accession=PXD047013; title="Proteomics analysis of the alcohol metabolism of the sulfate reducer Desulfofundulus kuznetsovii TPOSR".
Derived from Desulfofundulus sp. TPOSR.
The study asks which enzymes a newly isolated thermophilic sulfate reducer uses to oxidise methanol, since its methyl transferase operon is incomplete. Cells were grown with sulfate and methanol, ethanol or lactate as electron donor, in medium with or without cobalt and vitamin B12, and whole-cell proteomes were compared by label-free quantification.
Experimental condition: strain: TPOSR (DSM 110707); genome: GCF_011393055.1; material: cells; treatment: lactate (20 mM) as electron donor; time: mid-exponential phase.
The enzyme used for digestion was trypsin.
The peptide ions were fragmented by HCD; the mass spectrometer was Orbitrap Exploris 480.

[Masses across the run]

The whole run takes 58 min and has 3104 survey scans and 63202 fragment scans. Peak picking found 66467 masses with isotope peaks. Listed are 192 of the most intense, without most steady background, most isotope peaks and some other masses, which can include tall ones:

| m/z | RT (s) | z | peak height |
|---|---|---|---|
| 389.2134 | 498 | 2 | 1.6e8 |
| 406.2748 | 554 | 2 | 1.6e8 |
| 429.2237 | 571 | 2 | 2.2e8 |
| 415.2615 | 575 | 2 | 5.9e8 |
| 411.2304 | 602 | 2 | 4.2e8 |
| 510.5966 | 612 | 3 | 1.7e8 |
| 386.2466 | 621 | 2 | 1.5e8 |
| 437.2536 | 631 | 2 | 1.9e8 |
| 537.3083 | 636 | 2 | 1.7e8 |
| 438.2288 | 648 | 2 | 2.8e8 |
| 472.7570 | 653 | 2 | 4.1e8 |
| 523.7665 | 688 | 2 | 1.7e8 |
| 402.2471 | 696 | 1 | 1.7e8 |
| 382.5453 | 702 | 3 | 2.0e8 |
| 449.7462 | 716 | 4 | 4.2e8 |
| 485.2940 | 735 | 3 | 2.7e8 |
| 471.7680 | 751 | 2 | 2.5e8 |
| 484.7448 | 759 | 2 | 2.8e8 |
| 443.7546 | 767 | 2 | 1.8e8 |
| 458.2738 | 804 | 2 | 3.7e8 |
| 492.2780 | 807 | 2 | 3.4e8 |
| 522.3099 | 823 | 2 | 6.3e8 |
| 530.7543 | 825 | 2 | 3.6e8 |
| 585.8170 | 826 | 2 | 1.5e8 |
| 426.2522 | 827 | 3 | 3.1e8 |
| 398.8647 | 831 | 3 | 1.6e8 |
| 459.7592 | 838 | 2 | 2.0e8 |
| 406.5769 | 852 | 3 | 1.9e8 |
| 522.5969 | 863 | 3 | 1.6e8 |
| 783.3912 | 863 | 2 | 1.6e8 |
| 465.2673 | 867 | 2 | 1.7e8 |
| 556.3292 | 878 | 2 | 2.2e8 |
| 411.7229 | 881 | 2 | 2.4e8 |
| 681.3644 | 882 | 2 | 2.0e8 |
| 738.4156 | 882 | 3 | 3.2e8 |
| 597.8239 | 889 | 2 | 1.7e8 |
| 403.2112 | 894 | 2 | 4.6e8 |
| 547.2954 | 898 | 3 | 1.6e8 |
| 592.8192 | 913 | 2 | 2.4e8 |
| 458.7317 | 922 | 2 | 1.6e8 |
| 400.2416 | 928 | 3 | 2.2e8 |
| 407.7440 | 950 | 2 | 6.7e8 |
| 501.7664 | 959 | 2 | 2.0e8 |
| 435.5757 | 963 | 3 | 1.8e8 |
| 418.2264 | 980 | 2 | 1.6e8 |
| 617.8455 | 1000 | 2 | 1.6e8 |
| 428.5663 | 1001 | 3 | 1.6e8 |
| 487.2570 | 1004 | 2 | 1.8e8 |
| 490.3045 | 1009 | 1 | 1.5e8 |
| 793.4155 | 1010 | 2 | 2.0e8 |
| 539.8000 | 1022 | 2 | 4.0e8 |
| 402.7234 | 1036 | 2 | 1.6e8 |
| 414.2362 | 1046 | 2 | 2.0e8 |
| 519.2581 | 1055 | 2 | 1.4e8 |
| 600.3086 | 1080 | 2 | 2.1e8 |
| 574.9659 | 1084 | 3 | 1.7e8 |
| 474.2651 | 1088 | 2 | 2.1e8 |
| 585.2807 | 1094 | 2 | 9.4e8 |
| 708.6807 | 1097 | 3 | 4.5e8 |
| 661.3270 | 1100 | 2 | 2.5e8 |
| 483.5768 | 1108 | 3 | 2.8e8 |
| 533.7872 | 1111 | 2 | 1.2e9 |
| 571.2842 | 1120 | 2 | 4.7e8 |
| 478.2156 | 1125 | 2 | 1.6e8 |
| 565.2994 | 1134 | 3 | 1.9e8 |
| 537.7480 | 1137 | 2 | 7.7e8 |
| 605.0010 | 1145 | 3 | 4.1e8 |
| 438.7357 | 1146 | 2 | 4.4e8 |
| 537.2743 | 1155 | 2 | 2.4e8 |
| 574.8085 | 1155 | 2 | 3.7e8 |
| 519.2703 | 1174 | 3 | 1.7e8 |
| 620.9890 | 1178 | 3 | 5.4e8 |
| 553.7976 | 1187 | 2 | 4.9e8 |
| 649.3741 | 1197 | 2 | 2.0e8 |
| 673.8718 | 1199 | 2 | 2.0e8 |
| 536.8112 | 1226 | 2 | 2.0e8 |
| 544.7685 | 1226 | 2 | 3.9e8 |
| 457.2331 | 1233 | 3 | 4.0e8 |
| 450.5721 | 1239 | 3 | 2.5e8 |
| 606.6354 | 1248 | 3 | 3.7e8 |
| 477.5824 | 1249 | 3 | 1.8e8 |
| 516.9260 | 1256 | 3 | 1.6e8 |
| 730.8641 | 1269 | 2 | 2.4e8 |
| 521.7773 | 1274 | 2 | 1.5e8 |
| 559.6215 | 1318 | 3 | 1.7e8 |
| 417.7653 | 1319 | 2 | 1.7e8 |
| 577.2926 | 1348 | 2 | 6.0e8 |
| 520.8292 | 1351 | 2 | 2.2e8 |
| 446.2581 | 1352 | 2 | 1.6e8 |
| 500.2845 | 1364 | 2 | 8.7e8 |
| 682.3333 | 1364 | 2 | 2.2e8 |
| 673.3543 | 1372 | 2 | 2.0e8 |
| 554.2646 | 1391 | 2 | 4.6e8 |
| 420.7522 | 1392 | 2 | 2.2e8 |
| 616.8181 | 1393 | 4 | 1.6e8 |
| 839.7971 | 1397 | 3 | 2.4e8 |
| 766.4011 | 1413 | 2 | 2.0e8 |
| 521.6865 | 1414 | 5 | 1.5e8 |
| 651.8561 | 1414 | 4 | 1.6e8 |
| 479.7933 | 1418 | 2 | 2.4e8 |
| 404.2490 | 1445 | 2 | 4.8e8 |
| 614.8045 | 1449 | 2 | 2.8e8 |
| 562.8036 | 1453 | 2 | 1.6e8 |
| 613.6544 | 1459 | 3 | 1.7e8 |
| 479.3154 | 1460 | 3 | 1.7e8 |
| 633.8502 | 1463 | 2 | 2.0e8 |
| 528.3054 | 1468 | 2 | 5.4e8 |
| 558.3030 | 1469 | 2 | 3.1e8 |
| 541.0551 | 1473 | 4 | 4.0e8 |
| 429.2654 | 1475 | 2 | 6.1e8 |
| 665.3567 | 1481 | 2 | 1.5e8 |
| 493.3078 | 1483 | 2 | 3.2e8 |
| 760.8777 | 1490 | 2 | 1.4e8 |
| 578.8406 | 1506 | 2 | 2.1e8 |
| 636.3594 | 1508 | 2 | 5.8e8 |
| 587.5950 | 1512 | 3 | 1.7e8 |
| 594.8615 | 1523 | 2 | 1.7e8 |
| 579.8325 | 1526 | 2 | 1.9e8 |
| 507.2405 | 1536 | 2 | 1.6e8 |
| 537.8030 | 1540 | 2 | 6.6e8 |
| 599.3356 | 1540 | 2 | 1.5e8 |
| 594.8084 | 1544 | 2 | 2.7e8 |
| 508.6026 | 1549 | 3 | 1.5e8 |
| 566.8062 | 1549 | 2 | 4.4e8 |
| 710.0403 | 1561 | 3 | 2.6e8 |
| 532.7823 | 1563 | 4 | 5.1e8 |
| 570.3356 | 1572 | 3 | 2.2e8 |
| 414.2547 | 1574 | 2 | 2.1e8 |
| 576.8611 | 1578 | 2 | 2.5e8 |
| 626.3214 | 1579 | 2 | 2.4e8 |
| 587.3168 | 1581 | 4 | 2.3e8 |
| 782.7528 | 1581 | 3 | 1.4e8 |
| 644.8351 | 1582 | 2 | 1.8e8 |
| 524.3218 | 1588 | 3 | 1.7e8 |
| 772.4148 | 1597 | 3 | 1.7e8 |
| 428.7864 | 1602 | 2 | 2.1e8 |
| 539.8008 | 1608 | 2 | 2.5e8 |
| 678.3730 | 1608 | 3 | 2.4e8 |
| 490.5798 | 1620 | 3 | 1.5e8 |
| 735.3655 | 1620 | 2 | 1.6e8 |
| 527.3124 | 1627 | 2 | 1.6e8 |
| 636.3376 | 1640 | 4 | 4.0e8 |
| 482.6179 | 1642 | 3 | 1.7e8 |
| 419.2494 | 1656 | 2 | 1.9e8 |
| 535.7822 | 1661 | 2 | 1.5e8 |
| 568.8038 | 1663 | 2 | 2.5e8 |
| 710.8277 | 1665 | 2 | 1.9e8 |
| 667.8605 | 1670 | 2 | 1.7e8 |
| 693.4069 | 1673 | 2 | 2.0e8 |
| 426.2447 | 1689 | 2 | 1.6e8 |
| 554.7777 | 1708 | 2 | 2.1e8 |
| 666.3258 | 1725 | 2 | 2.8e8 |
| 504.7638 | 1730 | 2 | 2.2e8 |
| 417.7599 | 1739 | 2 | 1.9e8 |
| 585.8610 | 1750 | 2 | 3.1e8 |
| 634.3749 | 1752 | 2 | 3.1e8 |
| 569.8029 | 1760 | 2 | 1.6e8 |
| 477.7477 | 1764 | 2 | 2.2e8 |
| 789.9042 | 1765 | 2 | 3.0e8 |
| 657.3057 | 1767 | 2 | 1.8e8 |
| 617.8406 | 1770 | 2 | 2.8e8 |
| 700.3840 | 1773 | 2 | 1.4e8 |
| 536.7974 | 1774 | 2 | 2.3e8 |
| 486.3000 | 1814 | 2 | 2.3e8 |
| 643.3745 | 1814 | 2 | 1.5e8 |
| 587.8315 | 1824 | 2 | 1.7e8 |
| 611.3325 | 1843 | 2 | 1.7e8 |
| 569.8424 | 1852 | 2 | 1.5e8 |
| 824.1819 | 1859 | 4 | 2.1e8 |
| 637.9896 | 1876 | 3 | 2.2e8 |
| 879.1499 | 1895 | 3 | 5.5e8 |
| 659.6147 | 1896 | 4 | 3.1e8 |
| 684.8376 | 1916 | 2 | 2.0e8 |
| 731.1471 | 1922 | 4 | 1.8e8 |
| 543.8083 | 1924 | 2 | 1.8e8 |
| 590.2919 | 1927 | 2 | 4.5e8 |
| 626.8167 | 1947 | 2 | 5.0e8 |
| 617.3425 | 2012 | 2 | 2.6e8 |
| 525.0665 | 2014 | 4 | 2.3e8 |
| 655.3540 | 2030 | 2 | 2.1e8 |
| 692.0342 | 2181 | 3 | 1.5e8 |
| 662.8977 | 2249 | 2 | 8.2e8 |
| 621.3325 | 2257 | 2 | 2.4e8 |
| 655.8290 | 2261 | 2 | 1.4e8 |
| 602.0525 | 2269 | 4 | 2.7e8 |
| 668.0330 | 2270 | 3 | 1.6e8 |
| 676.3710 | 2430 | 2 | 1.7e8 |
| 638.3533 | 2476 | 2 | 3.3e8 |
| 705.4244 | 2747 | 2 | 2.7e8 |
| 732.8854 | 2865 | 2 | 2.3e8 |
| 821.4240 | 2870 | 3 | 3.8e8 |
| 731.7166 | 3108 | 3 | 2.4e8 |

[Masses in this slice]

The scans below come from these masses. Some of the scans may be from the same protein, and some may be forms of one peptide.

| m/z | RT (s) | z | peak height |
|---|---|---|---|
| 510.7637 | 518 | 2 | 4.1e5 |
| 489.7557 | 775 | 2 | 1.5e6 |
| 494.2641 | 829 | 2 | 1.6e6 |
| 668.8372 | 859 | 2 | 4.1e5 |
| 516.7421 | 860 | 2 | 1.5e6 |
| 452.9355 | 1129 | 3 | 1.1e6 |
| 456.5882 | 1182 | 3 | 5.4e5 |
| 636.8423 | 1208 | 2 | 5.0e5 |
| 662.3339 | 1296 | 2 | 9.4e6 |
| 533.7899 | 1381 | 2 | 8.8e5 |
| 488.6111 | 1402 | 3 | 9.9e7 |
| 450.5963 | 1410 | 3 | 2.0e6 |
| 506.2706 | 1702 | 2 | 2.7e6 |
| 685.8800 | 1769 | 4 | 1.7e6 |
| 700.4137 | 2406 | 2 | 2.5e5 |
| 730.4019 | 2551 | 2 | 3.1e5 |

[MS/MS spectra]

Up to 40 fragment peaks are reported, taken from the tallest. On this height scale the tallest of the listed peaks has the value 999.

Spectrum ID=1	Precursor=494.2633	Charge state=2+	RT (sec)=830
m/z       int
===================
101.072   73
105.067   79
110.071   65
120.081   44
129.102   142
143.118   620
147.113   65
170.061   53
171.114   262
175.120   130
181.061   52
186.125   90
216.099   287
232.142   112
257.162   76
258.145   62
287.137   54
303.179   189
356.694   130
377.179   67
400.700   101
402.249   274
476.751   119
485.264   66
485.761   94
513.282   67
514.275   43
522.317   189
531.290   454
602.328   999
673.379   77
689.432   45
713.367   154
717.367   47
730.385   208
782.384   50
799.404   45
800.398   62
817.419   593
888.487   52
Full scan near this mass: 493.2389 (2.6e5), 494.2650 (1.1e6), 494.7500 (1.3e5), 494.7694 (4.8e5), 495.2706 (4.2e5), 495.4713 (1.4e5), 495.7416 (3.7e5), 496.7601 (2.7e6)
Proposed peptide: GLSQAEVAGR
Conf.: 0.90
Next best: -
Source protein: HTH cro/C1-type domain-containing protein (SAMN02745219_02726, A0A1M6JXE9, Desulfofundulus thermosubterraneus)
Ion assignments: 602.328 y6, 143.118 a2, 817.419 y8, 531.290 y5, 216.099 internal SQ, 402.249 y4, 171.114 b2, 730.385 y7, 303.179 y3, 713.367 y7-NH3, 175.120 y1, 356.694 y7-H2O 2+, 232.142 y2, 400.700 y8-NH3 2+, 101.072 imm(Q), 513.282 y5-H2O, 485.264 parent-H2O 2+, 800.398 y8-NH3, 258.145 b3, 287.137 internal SQA, 799.404 y8-H2O

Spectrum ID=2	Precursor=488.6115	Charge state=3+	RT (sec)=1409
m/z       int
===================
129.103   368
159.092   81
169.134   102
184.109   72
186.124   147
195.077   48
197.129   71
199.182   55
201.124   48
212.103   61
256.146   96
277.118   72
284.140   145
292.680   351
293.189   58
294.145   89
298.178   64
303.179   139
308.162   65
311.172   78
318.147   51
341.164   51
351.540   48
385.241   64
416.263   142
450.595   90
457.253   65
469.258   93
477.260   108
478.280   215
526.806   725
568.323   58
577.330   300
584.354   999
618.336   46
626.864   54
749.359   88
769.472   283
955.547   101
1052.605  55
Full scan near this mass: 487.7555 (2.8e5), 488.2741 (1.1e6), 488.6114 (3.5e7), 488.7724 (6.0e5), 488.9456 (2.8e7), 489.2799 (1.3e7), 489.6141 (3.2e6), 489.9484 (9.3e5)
Proposed peptide: NPVTPWGKPALGAR
Conf.: 0.99
Next best: -
Source protein: Large ribosomal subunit protein uL2 (rplB, A0A1M6G831, Desulfofundulus thermosubterraneus)
Ion assignments: 584.354 y6, 526.806 y10 2+, 292.680 y6 2+, 577.330 y11 2+, 769.472 y8, 478.280 y9 2+, 186.124 internal GK, 284.140 internal PW, 416.263 y4, 303.179 y3, 169.134 internal PV-CO, 955.547 y9, 256.146 internal PW-CO, 469.258 internal PWGK, 450.595 y13 3+, 294.145 b3-NH3, 159.092 imm(W), 311.172 b3, 184.109 a2, 197.129 internal PV, 298.178 internal PVT, 385.241 y8 2+, 212.103 b2, 568.323 y11-H2O 2+, 1052.605 y10, 626.864 y12 2+, 341.164 internal PWG, 201.124 internal VT, 195.077 b2-NH3

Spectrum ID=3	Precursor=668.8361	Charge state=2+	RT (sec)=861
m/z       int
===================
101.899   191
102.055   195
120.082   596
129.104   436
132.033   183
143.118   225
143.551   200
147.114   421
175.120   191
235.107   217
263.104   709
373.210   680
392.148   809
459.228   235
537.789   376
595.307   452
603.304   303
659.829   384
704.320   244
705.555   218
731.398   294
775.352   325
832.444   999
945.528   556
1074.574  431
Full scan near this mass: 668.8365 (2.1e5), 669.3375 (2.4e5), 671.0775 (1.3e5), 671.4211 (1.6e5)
Proposed peptide: FDEITKTEPEK
Conf.: 0.99
Next best: -
Source protein: Large ribosomal subunit protein uL2 (rplB, A0A1M6G831, Desulfofundulus thermosubterraneus)
Ion assignments: 832.444 y7, 392.148 b3, 263.104 b2, 373.210 y3, 120.082 imm(F), 945.528 y8, 595.307 y10 2+, 129.104 y1-H2O, 1074.574 y9, 147.114 y1, 659.829 parent-H2O 2+, 537.789 y9 2+, 603.304 y5, 731.398 y6, 235.107 a2, 102.055 imm(E)

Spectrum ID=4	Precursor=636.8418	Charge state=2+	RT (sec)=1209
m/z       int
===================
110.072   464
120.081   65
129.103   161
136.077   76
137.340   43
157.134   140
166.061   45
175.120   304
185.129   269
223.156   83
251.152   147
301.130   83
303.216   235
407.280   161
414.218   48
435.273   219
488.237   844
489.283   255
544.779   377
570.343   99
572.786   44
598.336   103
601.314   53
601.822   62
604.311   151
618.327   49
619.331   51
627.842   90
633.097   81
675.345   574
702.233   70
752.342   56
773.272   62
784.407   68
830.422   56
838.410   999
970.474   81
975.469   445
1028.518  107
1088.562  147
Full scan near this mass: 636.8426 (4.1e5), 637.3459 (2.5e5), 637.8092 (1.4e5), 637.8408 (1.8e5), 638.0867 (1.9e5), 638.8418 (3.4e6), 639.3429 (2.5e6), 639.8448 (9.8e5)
Proposed peptide: ALLHYADGEKR
Conf.: 0.99
Next best: -
Source protein: Large ribosomal subunit protein uL2 (rplB, A0A1M6G831, Desulfofundulus thermosubterraneus)
Ion assignments: 838.410 y7, 488.237 y8 2+, 675.345 y6, 110.072 imm(H), 975.469 y8, 544.779 y9 2+, 175.120 y1, 185.129 b2, 489.283 y4, 303.216 y2, 435.273 b4, 407.280 a4, 604.311 y5, 1088.562 y9, 251.152 internal LH, 157.134 a2, 598.336 b5, 570.343 a5, 627.842 parent-H2O 2+, 301.130 internal HY, 223.156 internal LH-CO, 970.474 b9, 136.077 imm(Y), 784.407 b7, 601.314 y10 2+, 414.218 internal LHY

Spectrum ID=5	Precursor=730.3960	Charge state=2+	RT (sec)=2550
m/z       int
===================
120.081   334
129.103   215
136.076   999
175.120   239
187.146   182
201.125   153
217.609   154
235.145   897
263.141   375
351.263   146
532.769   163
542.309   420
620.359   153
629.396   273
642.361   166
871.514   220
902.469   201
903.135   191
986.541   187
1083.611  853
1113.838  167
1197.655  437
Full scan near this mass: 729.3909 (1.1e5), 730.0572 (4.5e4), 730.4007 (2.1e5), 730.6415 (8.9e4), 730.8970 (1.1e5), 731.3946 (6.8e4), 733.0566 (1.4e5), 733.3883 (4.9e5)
Proposed peptide: YVNPDEIVELIR
Conf.: 0.99
Next best: -
Source protein: HTH cro/C1-type domain-containing protein (SAMN02745219_02726, A0A1M6JXE9, Desulfofundulus thermosubterraneus)
Ion assignments: 136.076 imm(Y), 235.145 a2, 1083.611 y9, 1197.655 y10, 542.309 y9 2+, 263.141 b2, 629.396 y5, 175.120 y1

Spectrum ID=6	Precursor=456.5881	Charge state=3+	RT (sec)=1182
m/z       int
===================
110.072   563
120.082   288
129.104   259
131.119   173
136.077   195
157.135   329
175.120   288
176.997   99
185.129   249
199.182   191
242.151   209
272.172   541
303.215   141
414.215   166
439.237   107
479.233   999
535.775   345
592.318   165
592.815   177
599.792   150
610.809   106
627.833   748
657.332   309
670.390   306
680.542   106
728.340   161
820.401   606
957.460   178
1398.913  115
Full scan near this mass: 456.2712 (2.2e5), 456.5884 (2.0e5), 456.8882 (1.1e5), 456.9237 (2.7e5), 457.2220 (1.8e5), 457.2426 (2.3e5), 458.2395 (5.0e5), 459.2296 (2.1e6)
Compared with scan 4, the neutral mass is about 95.07 Da heavier. Shared peaks include that scan's y1 and y2. Shifted by that mass, divided by the ion's charge: scan 4's y8 2+ to 535.775 (y9 2+ here), y9 2+ to 592.318 (y10 2+ here).
Proposed peptide: IALLHYAD[Dehydrated]GEKR
Conf.: 0.55
Next best: IALLHYADGE[Dehydrated]KR, 0.30; something else, 0.15
The site of the modification is ambiguous.
Source protein: Large ribosomal subunit protein uL2 (rplB, A0A1M6G831, Desulfofundulus thermosubterraneus)
Ion assignments (best match): 479.233 y8 2+, 627.833 y11 2+, 820.401 y7, 110.072 imm(H), 535.775 y9 2+, 157.135 a2, 657.332 y6, 175.120 y1, 185.129 b2, 136.077 imm(Y), 957.460 y8, 592.815 y10 2+ isotope, 414.215 internal LHY, 592.318 y10 2+, 303.215 y2

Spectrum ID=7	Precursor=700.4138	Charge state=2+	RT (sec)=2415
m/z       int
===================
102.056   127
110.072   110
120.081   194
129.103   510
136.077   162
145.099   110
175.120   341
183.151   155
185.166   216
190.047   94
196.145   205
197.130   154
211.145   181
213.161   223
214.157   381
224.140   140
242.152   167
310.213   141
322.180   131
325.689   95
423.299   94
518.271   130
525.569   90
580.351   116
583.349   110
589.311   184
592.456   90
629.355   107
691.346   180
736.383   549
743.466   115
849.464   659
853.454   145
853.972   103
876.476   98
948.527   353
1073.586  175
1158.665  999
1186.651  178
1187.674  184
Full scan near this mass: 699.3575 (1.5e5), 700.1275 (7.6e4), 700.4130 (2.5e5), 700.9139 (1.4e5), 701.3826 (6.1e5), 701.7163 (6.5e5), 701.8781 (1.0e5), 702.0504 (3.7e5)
Proposed peptide: QLPLVIFAASGGAR
Conf.: 0.90
Next best: -
Source protein: Acetyl-coenzyme A carboxylase carboxyl transferase subunit beta (accD, A0A1M6K740, Desulfofundulus thermosubterraneus)
Ion assignments: 1158.665 y12, 849.464 y9, 736.383 y8, 214.157 a2, 948.527 y10, 175.120 y1, 213.161 internal LV, 185.166 internal LV-CO, 120.081 imm(F), 589.311 y7, 211.145 internal LP, 242.152 b2, 183.151 internal LP-CO, 310.213 internal PLV, 224.140 b2-H2O, 322.180 b3-NH3, 518.271 y6, 423.299 internal LPLV

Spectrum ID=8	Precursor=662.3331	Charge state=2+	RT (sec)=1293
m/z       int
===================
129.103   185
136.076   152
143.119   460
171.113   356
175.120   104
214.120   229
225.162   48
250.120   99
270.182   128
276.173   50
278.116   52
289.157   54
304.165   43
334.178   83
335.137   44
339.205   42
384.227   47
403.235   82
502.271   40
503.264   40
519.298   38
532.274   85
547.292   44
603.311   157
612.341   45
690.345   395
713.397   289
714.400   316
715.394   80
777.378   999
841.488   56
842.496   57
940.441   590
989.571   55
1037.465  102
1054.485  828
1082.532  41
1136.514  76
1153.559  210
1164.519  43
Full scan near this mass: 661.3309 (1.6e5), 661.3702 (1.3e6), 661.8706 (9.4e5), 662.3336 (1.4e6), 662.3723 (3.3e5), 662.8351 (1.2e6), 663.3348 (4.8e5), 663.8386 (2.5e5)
Proposed peptide: GIVNYSSAEVER
Conf.: 0.99
Next best: -
Source protein: Glutamate 5-kinase (proB, A0A1M6FHX1, Desulfofundulus thermosubterraneus)
Ion assignments: 777.378 y7, 1054.485 y9, 940.441 y8, 143.119 a2, 690.345 y6, 171.113 b2, 214.120 internal VN, 1153.559 y10, 603.311 y5, 136.076 imm(Y), 270.182 b3, 175.120 y1, 1037.465 y9-NH3, 250.120 internal NY-CO, 532.274 y4, 403.235 y3, 1136.514 y10-NH3, 278.116 internal NY, 384.227 b4, 547.292 b5, 304.165 y2, 519.298 a5
Another precursor seems to contribute: VAYFKPIGSPSR (2+, m/z 661.37): 334.178 b3, 503.264 y5, 713.397 y7, 841.488 y8

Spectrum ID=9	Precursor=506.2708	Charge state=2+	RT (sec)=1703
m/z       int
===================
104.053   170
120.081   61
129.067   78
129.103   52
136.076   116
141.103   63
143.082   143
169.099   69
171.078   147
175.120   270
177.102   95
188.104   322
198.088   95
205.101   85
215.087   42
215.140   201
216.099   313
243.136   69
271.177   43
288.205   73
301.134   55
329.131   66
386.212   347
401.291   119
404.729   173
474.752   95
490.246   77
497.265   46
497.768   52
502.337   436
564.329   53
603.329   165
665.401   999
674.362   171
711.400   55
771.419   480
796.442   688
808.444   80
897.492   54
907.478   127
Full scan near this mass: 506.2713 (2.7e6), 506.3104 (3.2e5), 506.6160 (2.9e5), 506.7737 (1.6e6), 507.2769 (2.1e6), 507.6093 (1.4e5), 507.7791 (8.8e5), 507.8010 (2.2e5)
Proposed peptide: NTMYTLLR
Conf.: 0.99
Next best: -
Source protein: Glutamate 5-kinase (proB, A0A1M6FHX1, Desulfofundulus thermosubterraneus)
Ion assignments: 665.401 y5, 796.442 y6, 502.337 y4, 188.104 a2, 216.099 b2, 175.120 y1, 215.140 internal TL, 104.053 imm(M), 401.291 y3, 136.076 imm(Y), 198.088 b2-H2O, 288.205 y2, 329.131 b3-H2O, 897.492 y7, 497.768 parent-H2O 2+ isotope, 497.265 parent-H2O 2+, 271.177 y2-NH3

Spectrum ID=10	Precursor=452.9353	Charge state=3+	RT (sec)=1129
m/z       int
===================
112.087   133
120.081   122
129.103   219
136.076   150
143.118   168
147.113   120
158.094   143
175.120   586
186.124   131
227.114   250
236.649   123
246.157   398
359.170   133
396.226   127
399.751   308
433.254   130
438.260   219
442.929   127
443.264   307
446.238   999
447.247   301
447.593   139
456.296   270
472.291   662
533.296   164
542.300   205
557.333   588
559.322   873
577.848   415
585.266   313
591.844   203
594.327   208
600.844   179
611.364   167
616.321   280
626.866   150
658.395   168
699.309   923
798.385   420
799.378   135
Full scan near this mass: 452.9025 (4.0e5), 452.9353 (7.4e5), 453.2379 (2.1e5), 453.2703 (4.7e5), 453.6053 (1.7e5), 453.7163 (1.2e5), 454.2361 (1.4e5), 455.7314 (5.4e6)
Proposed peptide: SRW[Oxidation]LGIRPTVR
Conf.: 0.90
Next best: -
Source protein: Large ribosomal subunit protein uL2 (rplB, A0A1M6G831, Desulfofundulus thermosubterraneus)
Ion assignments: 472.291 y4, 557.333 y9 2+, 175.120 y1, 399.751 y7 2+, 443.264 b7 2+, 616.321 b5, 456.296 y8 2+, 227.114 b2-NH3, 591.844 b10 2+, 611.364 y5-NH3, 533.296 b9-H2O 2+, 626.866 y10-NH3 2+, 158.094 y1-NH3, 112.087 imm(R-NH3), 236.649 y4 2+

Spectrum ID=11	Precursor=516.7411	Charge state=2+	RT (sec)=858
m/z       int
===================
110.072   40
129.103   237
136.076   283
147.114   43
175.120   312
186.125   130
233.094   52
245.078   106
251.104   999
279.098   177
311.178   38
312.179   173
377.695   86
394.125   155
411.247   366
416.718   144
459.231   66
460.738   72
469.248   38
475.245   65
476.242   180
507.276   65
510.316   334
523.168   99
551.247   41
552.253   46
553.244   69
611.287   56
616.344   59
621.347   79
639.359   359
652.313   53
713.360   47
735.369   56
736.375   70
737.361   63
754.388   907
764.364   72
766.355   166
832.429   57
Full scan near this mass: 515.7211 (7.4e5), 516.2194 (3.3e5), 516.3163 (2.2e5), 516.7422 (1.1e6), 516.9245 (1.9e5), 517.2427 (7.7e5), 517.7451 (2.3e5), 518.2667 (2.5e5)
Proposed peptide: DYDEVVHR
Conf.: 0.99
Next best: -
Source protein: Glutamate 5-kinase (proB, A0A1M6FHX1, Desulfofundulus thermosubterraneus)
Ion assignments: 251.104 a2, 754.388 y6, 411.247 y3, 639.359 y5, 510.316 y4, 175.120 y1, 136.076 imm(Y), 279.098 b2, 312.179 y2, 394.125 b3, 245.078 internal DE, 523.168 b4, 377.695 y6 2+, 621.347 y5-H2O, 736.375 y6-H2O, 459.231 y7 2+, 737.361 y6-NH3, 110.072 imm(H), 311.178 y5-H2O 2+

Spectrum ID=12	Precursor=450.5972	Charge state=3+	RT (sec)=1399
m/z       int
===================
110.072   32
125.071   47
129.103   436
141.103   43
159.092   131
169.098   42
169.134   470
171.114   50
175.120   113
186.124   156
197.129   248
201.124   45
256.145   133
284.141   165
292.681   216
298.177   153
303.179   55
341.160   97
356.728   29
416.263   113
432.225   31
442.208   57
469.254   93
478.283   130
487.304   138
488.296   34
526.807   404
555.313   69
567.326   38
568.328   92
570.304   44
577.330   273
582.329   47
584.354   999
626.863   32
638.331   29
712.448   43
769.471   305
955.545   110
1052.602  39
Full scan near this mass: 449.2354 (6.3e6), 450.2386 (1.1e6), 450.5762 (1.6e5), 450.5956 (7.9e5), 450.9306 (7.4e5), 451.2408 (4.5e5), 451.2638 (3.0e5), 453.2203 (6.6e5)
Against scan 2, the neutral mass is about 114.04 Da lighter. Recurring here: scan 2's y6 2+, y8, y9, y9 2+, y10, y10 2+, y11 2+ and y12 2+. Moved by the same mass: scan 2's b3 to 197.129 (b2 here).
Proposed peptide: PVTPWGKPALGAR
Conf.: 0.99
Next best: -
Source protein: Large ribosomal subunit protein uL2 (rplB, A0A1M6G831, Desulfofundulus thermosubterraneus)
Ion assignments: 584.354 y6, 169.134 a2, 526.807 y10 2+, 769.471 y8, 577.330 y11 2+, 197.129 b2, 292.681 y6 2+, 284.141 internal PW, 186.124 internal GK, 298.177 b3, 487.304 y5, 256.145 internal PW-CO, 159.092 imm(W), 478.283 y9 2+, 175.120 y1, 416.263 y4, 955.545 y9, 341.160 internal PWG, 469.254 internal PWGK, 568.328 y11-H2O 2+, 442.208 internal TPWG, 303.179 y3, 171.114 internal LG, 201.124 internal VT, 712.448 y7, 141.103 internal PA-CO, 169.098 internal PA, 1052.602 y10, 567.326 y6-NH3, 626.863 y12 2+, 638.331 b6, 356.728 y7 2+

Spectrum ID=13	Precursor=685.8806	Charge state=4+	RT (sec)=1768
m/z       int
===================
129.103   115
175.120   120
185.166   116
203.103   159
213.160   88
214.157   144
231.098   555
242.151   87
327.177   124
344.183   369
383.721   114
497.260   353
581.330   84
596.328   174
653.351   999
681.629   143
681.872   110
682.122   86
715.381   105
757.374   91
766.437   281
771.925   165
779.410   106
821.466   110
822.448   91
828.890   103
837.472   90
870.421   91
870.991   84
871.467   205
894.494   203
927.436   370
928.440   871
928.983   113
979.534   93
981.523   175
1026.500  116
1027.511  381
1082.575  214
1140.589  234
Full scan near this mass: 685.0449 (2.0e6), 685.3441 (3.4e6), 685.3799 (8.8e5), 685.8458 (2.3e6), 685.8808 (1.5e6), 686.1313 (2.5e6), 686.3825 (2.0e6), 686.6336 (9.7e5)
Proposed peptide: QLADLHNQGKEVLLVTSGAIGVGQHR
Conf.: 0.90
Next best: -
Source protein: Glutamate 5-kinase (proB, A0A1M6FHX1, Desulfofundulus thermosubterraneus)
Ion assignments: 653.351 y6, 497.260 y4, 766.437 y7, 1082.575 y11, 894.494 y9, 981.523 y10, 596.328 y5, 771.925 b14-NH3 2+, 214.157 a2, 681.629 parent-NH3 4+, 327.177 y6 2+, 175.120 y1, 185.166 internal VL-CO, 383.721 y7 2+, 715.381 b13-NH3 2+, 979.534 b19-NH3 2+, 837.472 y8, 213.160 internal VL, 242.151 b2

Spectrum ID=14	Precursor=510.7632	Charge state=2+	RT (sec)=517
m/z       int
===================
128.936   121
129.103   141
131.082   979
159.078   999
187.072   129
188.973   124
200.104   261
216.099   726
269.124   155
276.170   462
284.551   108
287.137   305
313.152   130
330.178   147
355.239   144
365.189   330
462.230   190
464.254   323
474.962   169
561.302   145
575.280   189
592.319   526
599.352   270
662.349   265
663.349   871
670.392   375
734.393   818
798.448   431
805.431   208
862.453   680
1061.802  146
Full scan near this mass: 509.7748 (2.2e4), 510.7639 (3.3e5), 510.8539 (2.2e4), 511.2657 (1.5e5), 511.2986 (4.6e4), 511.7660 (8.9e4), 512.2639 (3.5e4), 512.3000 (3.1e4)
Proposed peptide: SAGAAAQVM[Oxidation]AK
Conf.: 0.99
Next best: -
Source protein: Large ribosomal subunit protein uL2 (rplB, A0A1M6G831, Desulfofundulus thermosubterraneus)
Ion assignments: 159.078 b2, 131.082 a2, 663.349 y6, 734.393 y7, 216.099 b3, 862.453 y9, 592.319 y5, 798.448 y9-CH4SO, 670.392 y7-CH4SO, 365.189 y3, 464.254 y4, 287.137 b4, 599.352 y6-CH4SO, 200.104 internal AQ, 805.431 y8, 269.124 b4-H2O, 129.103 y1-H2O

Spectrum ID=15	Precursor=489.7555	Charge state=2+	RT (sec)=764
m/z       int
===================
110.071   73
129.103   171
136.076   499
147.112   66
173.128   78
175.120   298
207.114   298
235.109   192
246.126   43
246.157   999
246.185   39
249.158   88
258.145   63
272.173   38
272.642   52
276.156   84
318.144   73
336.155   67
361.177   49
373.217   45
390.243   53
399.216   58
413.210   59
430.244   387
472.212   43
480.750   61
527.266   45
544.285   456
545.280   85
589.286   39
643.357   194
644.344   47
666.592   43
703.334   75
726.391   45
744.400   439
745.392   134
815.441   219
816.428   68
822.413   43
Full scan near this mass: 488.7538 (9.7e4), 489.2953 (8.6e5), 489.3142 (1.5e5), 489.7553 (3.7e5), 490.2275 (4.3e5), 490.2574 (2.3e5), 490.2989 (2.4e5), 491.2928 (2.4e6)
Proposed peptide: YATVNPASR
Conf.: 0.99
Next best: -
Source protein: Acetyl-coenzyme A carboxylase carboxyl transferase subunit beta (accD, A0A1M6K740, Desulfofundulus thermosubterraneus)
Ion assignments: 136.076 imm(Y), 544.285 y5, 744.400 y7, 430.244 y4, 175.120 y1, 207.114 a2, 815.441 y8, 643.357 y6, 235.109 b2, 318.144 b3-H2O, 336.155 b3, 480.750 parent-H2O 2+, 413.210 y4-NH3, 399.216 y8-H2O 2+, 272.642 y5 2+, 527.266 y5-NH3, 726.391 y7-H2O

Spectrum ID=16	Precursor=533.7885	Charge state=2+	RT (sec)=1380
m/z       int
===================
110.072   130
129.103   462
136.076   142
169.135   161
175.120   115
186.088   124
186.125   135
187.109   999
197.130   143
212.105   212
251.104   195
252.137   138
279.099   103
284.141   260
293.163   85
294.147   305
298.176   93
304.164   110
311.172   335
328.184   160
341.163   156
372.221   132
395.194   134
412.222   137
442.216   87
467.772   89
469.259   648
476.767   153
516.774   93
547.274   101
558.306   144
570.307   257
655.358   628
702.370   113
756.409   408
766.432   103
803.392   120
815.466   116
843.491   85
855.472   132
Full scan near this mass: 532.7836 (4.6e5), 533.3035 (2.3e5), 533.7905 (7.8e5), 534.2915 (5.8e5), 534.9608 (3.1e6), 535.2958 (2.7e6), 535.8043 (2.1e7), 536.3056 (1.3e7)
Compared with scan 2, the neutral mass is about 397.25 Da lighter. The peaks in common include scan 2's b2 and b3. Shifted by that mass, divided by the ion's charge: scan 2's y6 to 187.109 (y2 here), y8 to 372.221 (y4 here), y9 to 558.306 (y5 here), y10 to 655.358 (y6 here), y10 2+ to 328.184 (y6 2+ here).
Proposed peptide: NPVTPWGKPA
Conf.: 0.99
Next best: -
Source protein: Large ribosomal subunit protein uL2 (rplB, A0A1M6G831, Desulfofundulus thermosubterraneus)
Ion assignments: 187.109 y2, 469.259 internal PWGK, 655.358 y6, 756.409 y7, 311.172 b3, 294.147 b3-NH3, 284.141 internal PW, 212.105 b2, 169.135 internal PV-CO, 328.184 y6 2+, 341.163 internal PWG, 476.767 y9 2+, 558.306 y5, 197.130 internal PV, 412.222 b4, 186.125 internal GK, 395.194 b4-NH3, 855.472 y8, 372.221 y4, 298.176 y3-NH3, 293.163 b3-H2O

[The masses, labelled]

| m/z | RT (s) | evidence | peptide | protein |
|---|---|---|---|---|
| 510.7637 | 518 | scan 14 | SAGAAAQVM[Oxidation]AK | rplB |
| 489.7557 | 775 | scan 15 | YATVNPASR | accD |
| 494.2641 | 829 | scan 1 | GLSQAEVAGR | HTH cro/C1-type domain-containing protein (A0A1M6JXE9) |
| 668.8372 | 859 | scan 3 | FDEITKTEPEK | rplB |
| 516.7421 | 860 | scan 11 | DYDEVVHR | proB |
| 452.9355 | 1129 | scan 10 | SRW[Oxidation]LGIRPTVR | rplB |
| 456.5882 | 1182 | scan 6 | IALLHYAD[Dehydrated]GEKR (site uncertain) | rplB |
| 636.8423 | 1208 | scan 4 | ALLHYADGEKR | rplB |
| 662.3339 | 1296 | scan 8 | GIVNYSSAEVER | proB |
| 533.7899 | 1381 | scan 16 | NPVTPWGKPA | rplB |
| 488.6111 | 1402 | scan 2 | NPVTPWGKPALGAR | rplB |
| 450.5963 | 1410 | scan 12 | PVTPWGKPALGAR | rplB |
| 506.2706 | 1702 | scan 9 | NTMYTLLR | proB |
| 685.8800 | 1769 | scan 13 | QLADLHNQGKEVLLVTSGAIGVGQHR | proB |
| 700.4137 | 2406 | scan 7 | QLPLVIFAASGGAR | accD |
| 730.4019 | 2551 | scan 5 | YVNPDEIVELIR | HTH cro/C1-type domain-containing protein (A0A1M6JXE9) |

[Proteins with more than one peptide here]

- Scans 1 and 5: 2 peptides of HTH cro/C1-type domain-containing protein (SAMN02745219_02726, A0A1M6JXE9, Desulfofundulus thermosubterraneus). These scans cover residues 35-44 and 164-175 of its 179 residues.
- Scans 2, 3, 4, 6, 10, 12, 14 and 16: 8 peptides of Large ribosomal subunit protein uL2 (rplB, A0A1M6G831, Desulfofundulus thermosubterraneus). These scans cover residues 21-31, 91-102, 157-167, 211-221 and 244-257 of its 274 residues.
- Scans 7 and 15: 2 peptides of Acetyl-coenzyme A carboxylase carboxyl transferase subunit beta (accD, A0A1M6K740, Desulfofundulus thermosubterraneus). These scans cover residues 12-20 and 153-166 of its 280 residues.
- Scans 8, 9, 11 and 13: 4 peptides of Glutamate 5-kinase (proB, A0A1M6FHX1, Desulfofundulus thermosubterraneus). These scans cover residues 40-65, 125-132, 332-343 and 360-367 of its 374 residues.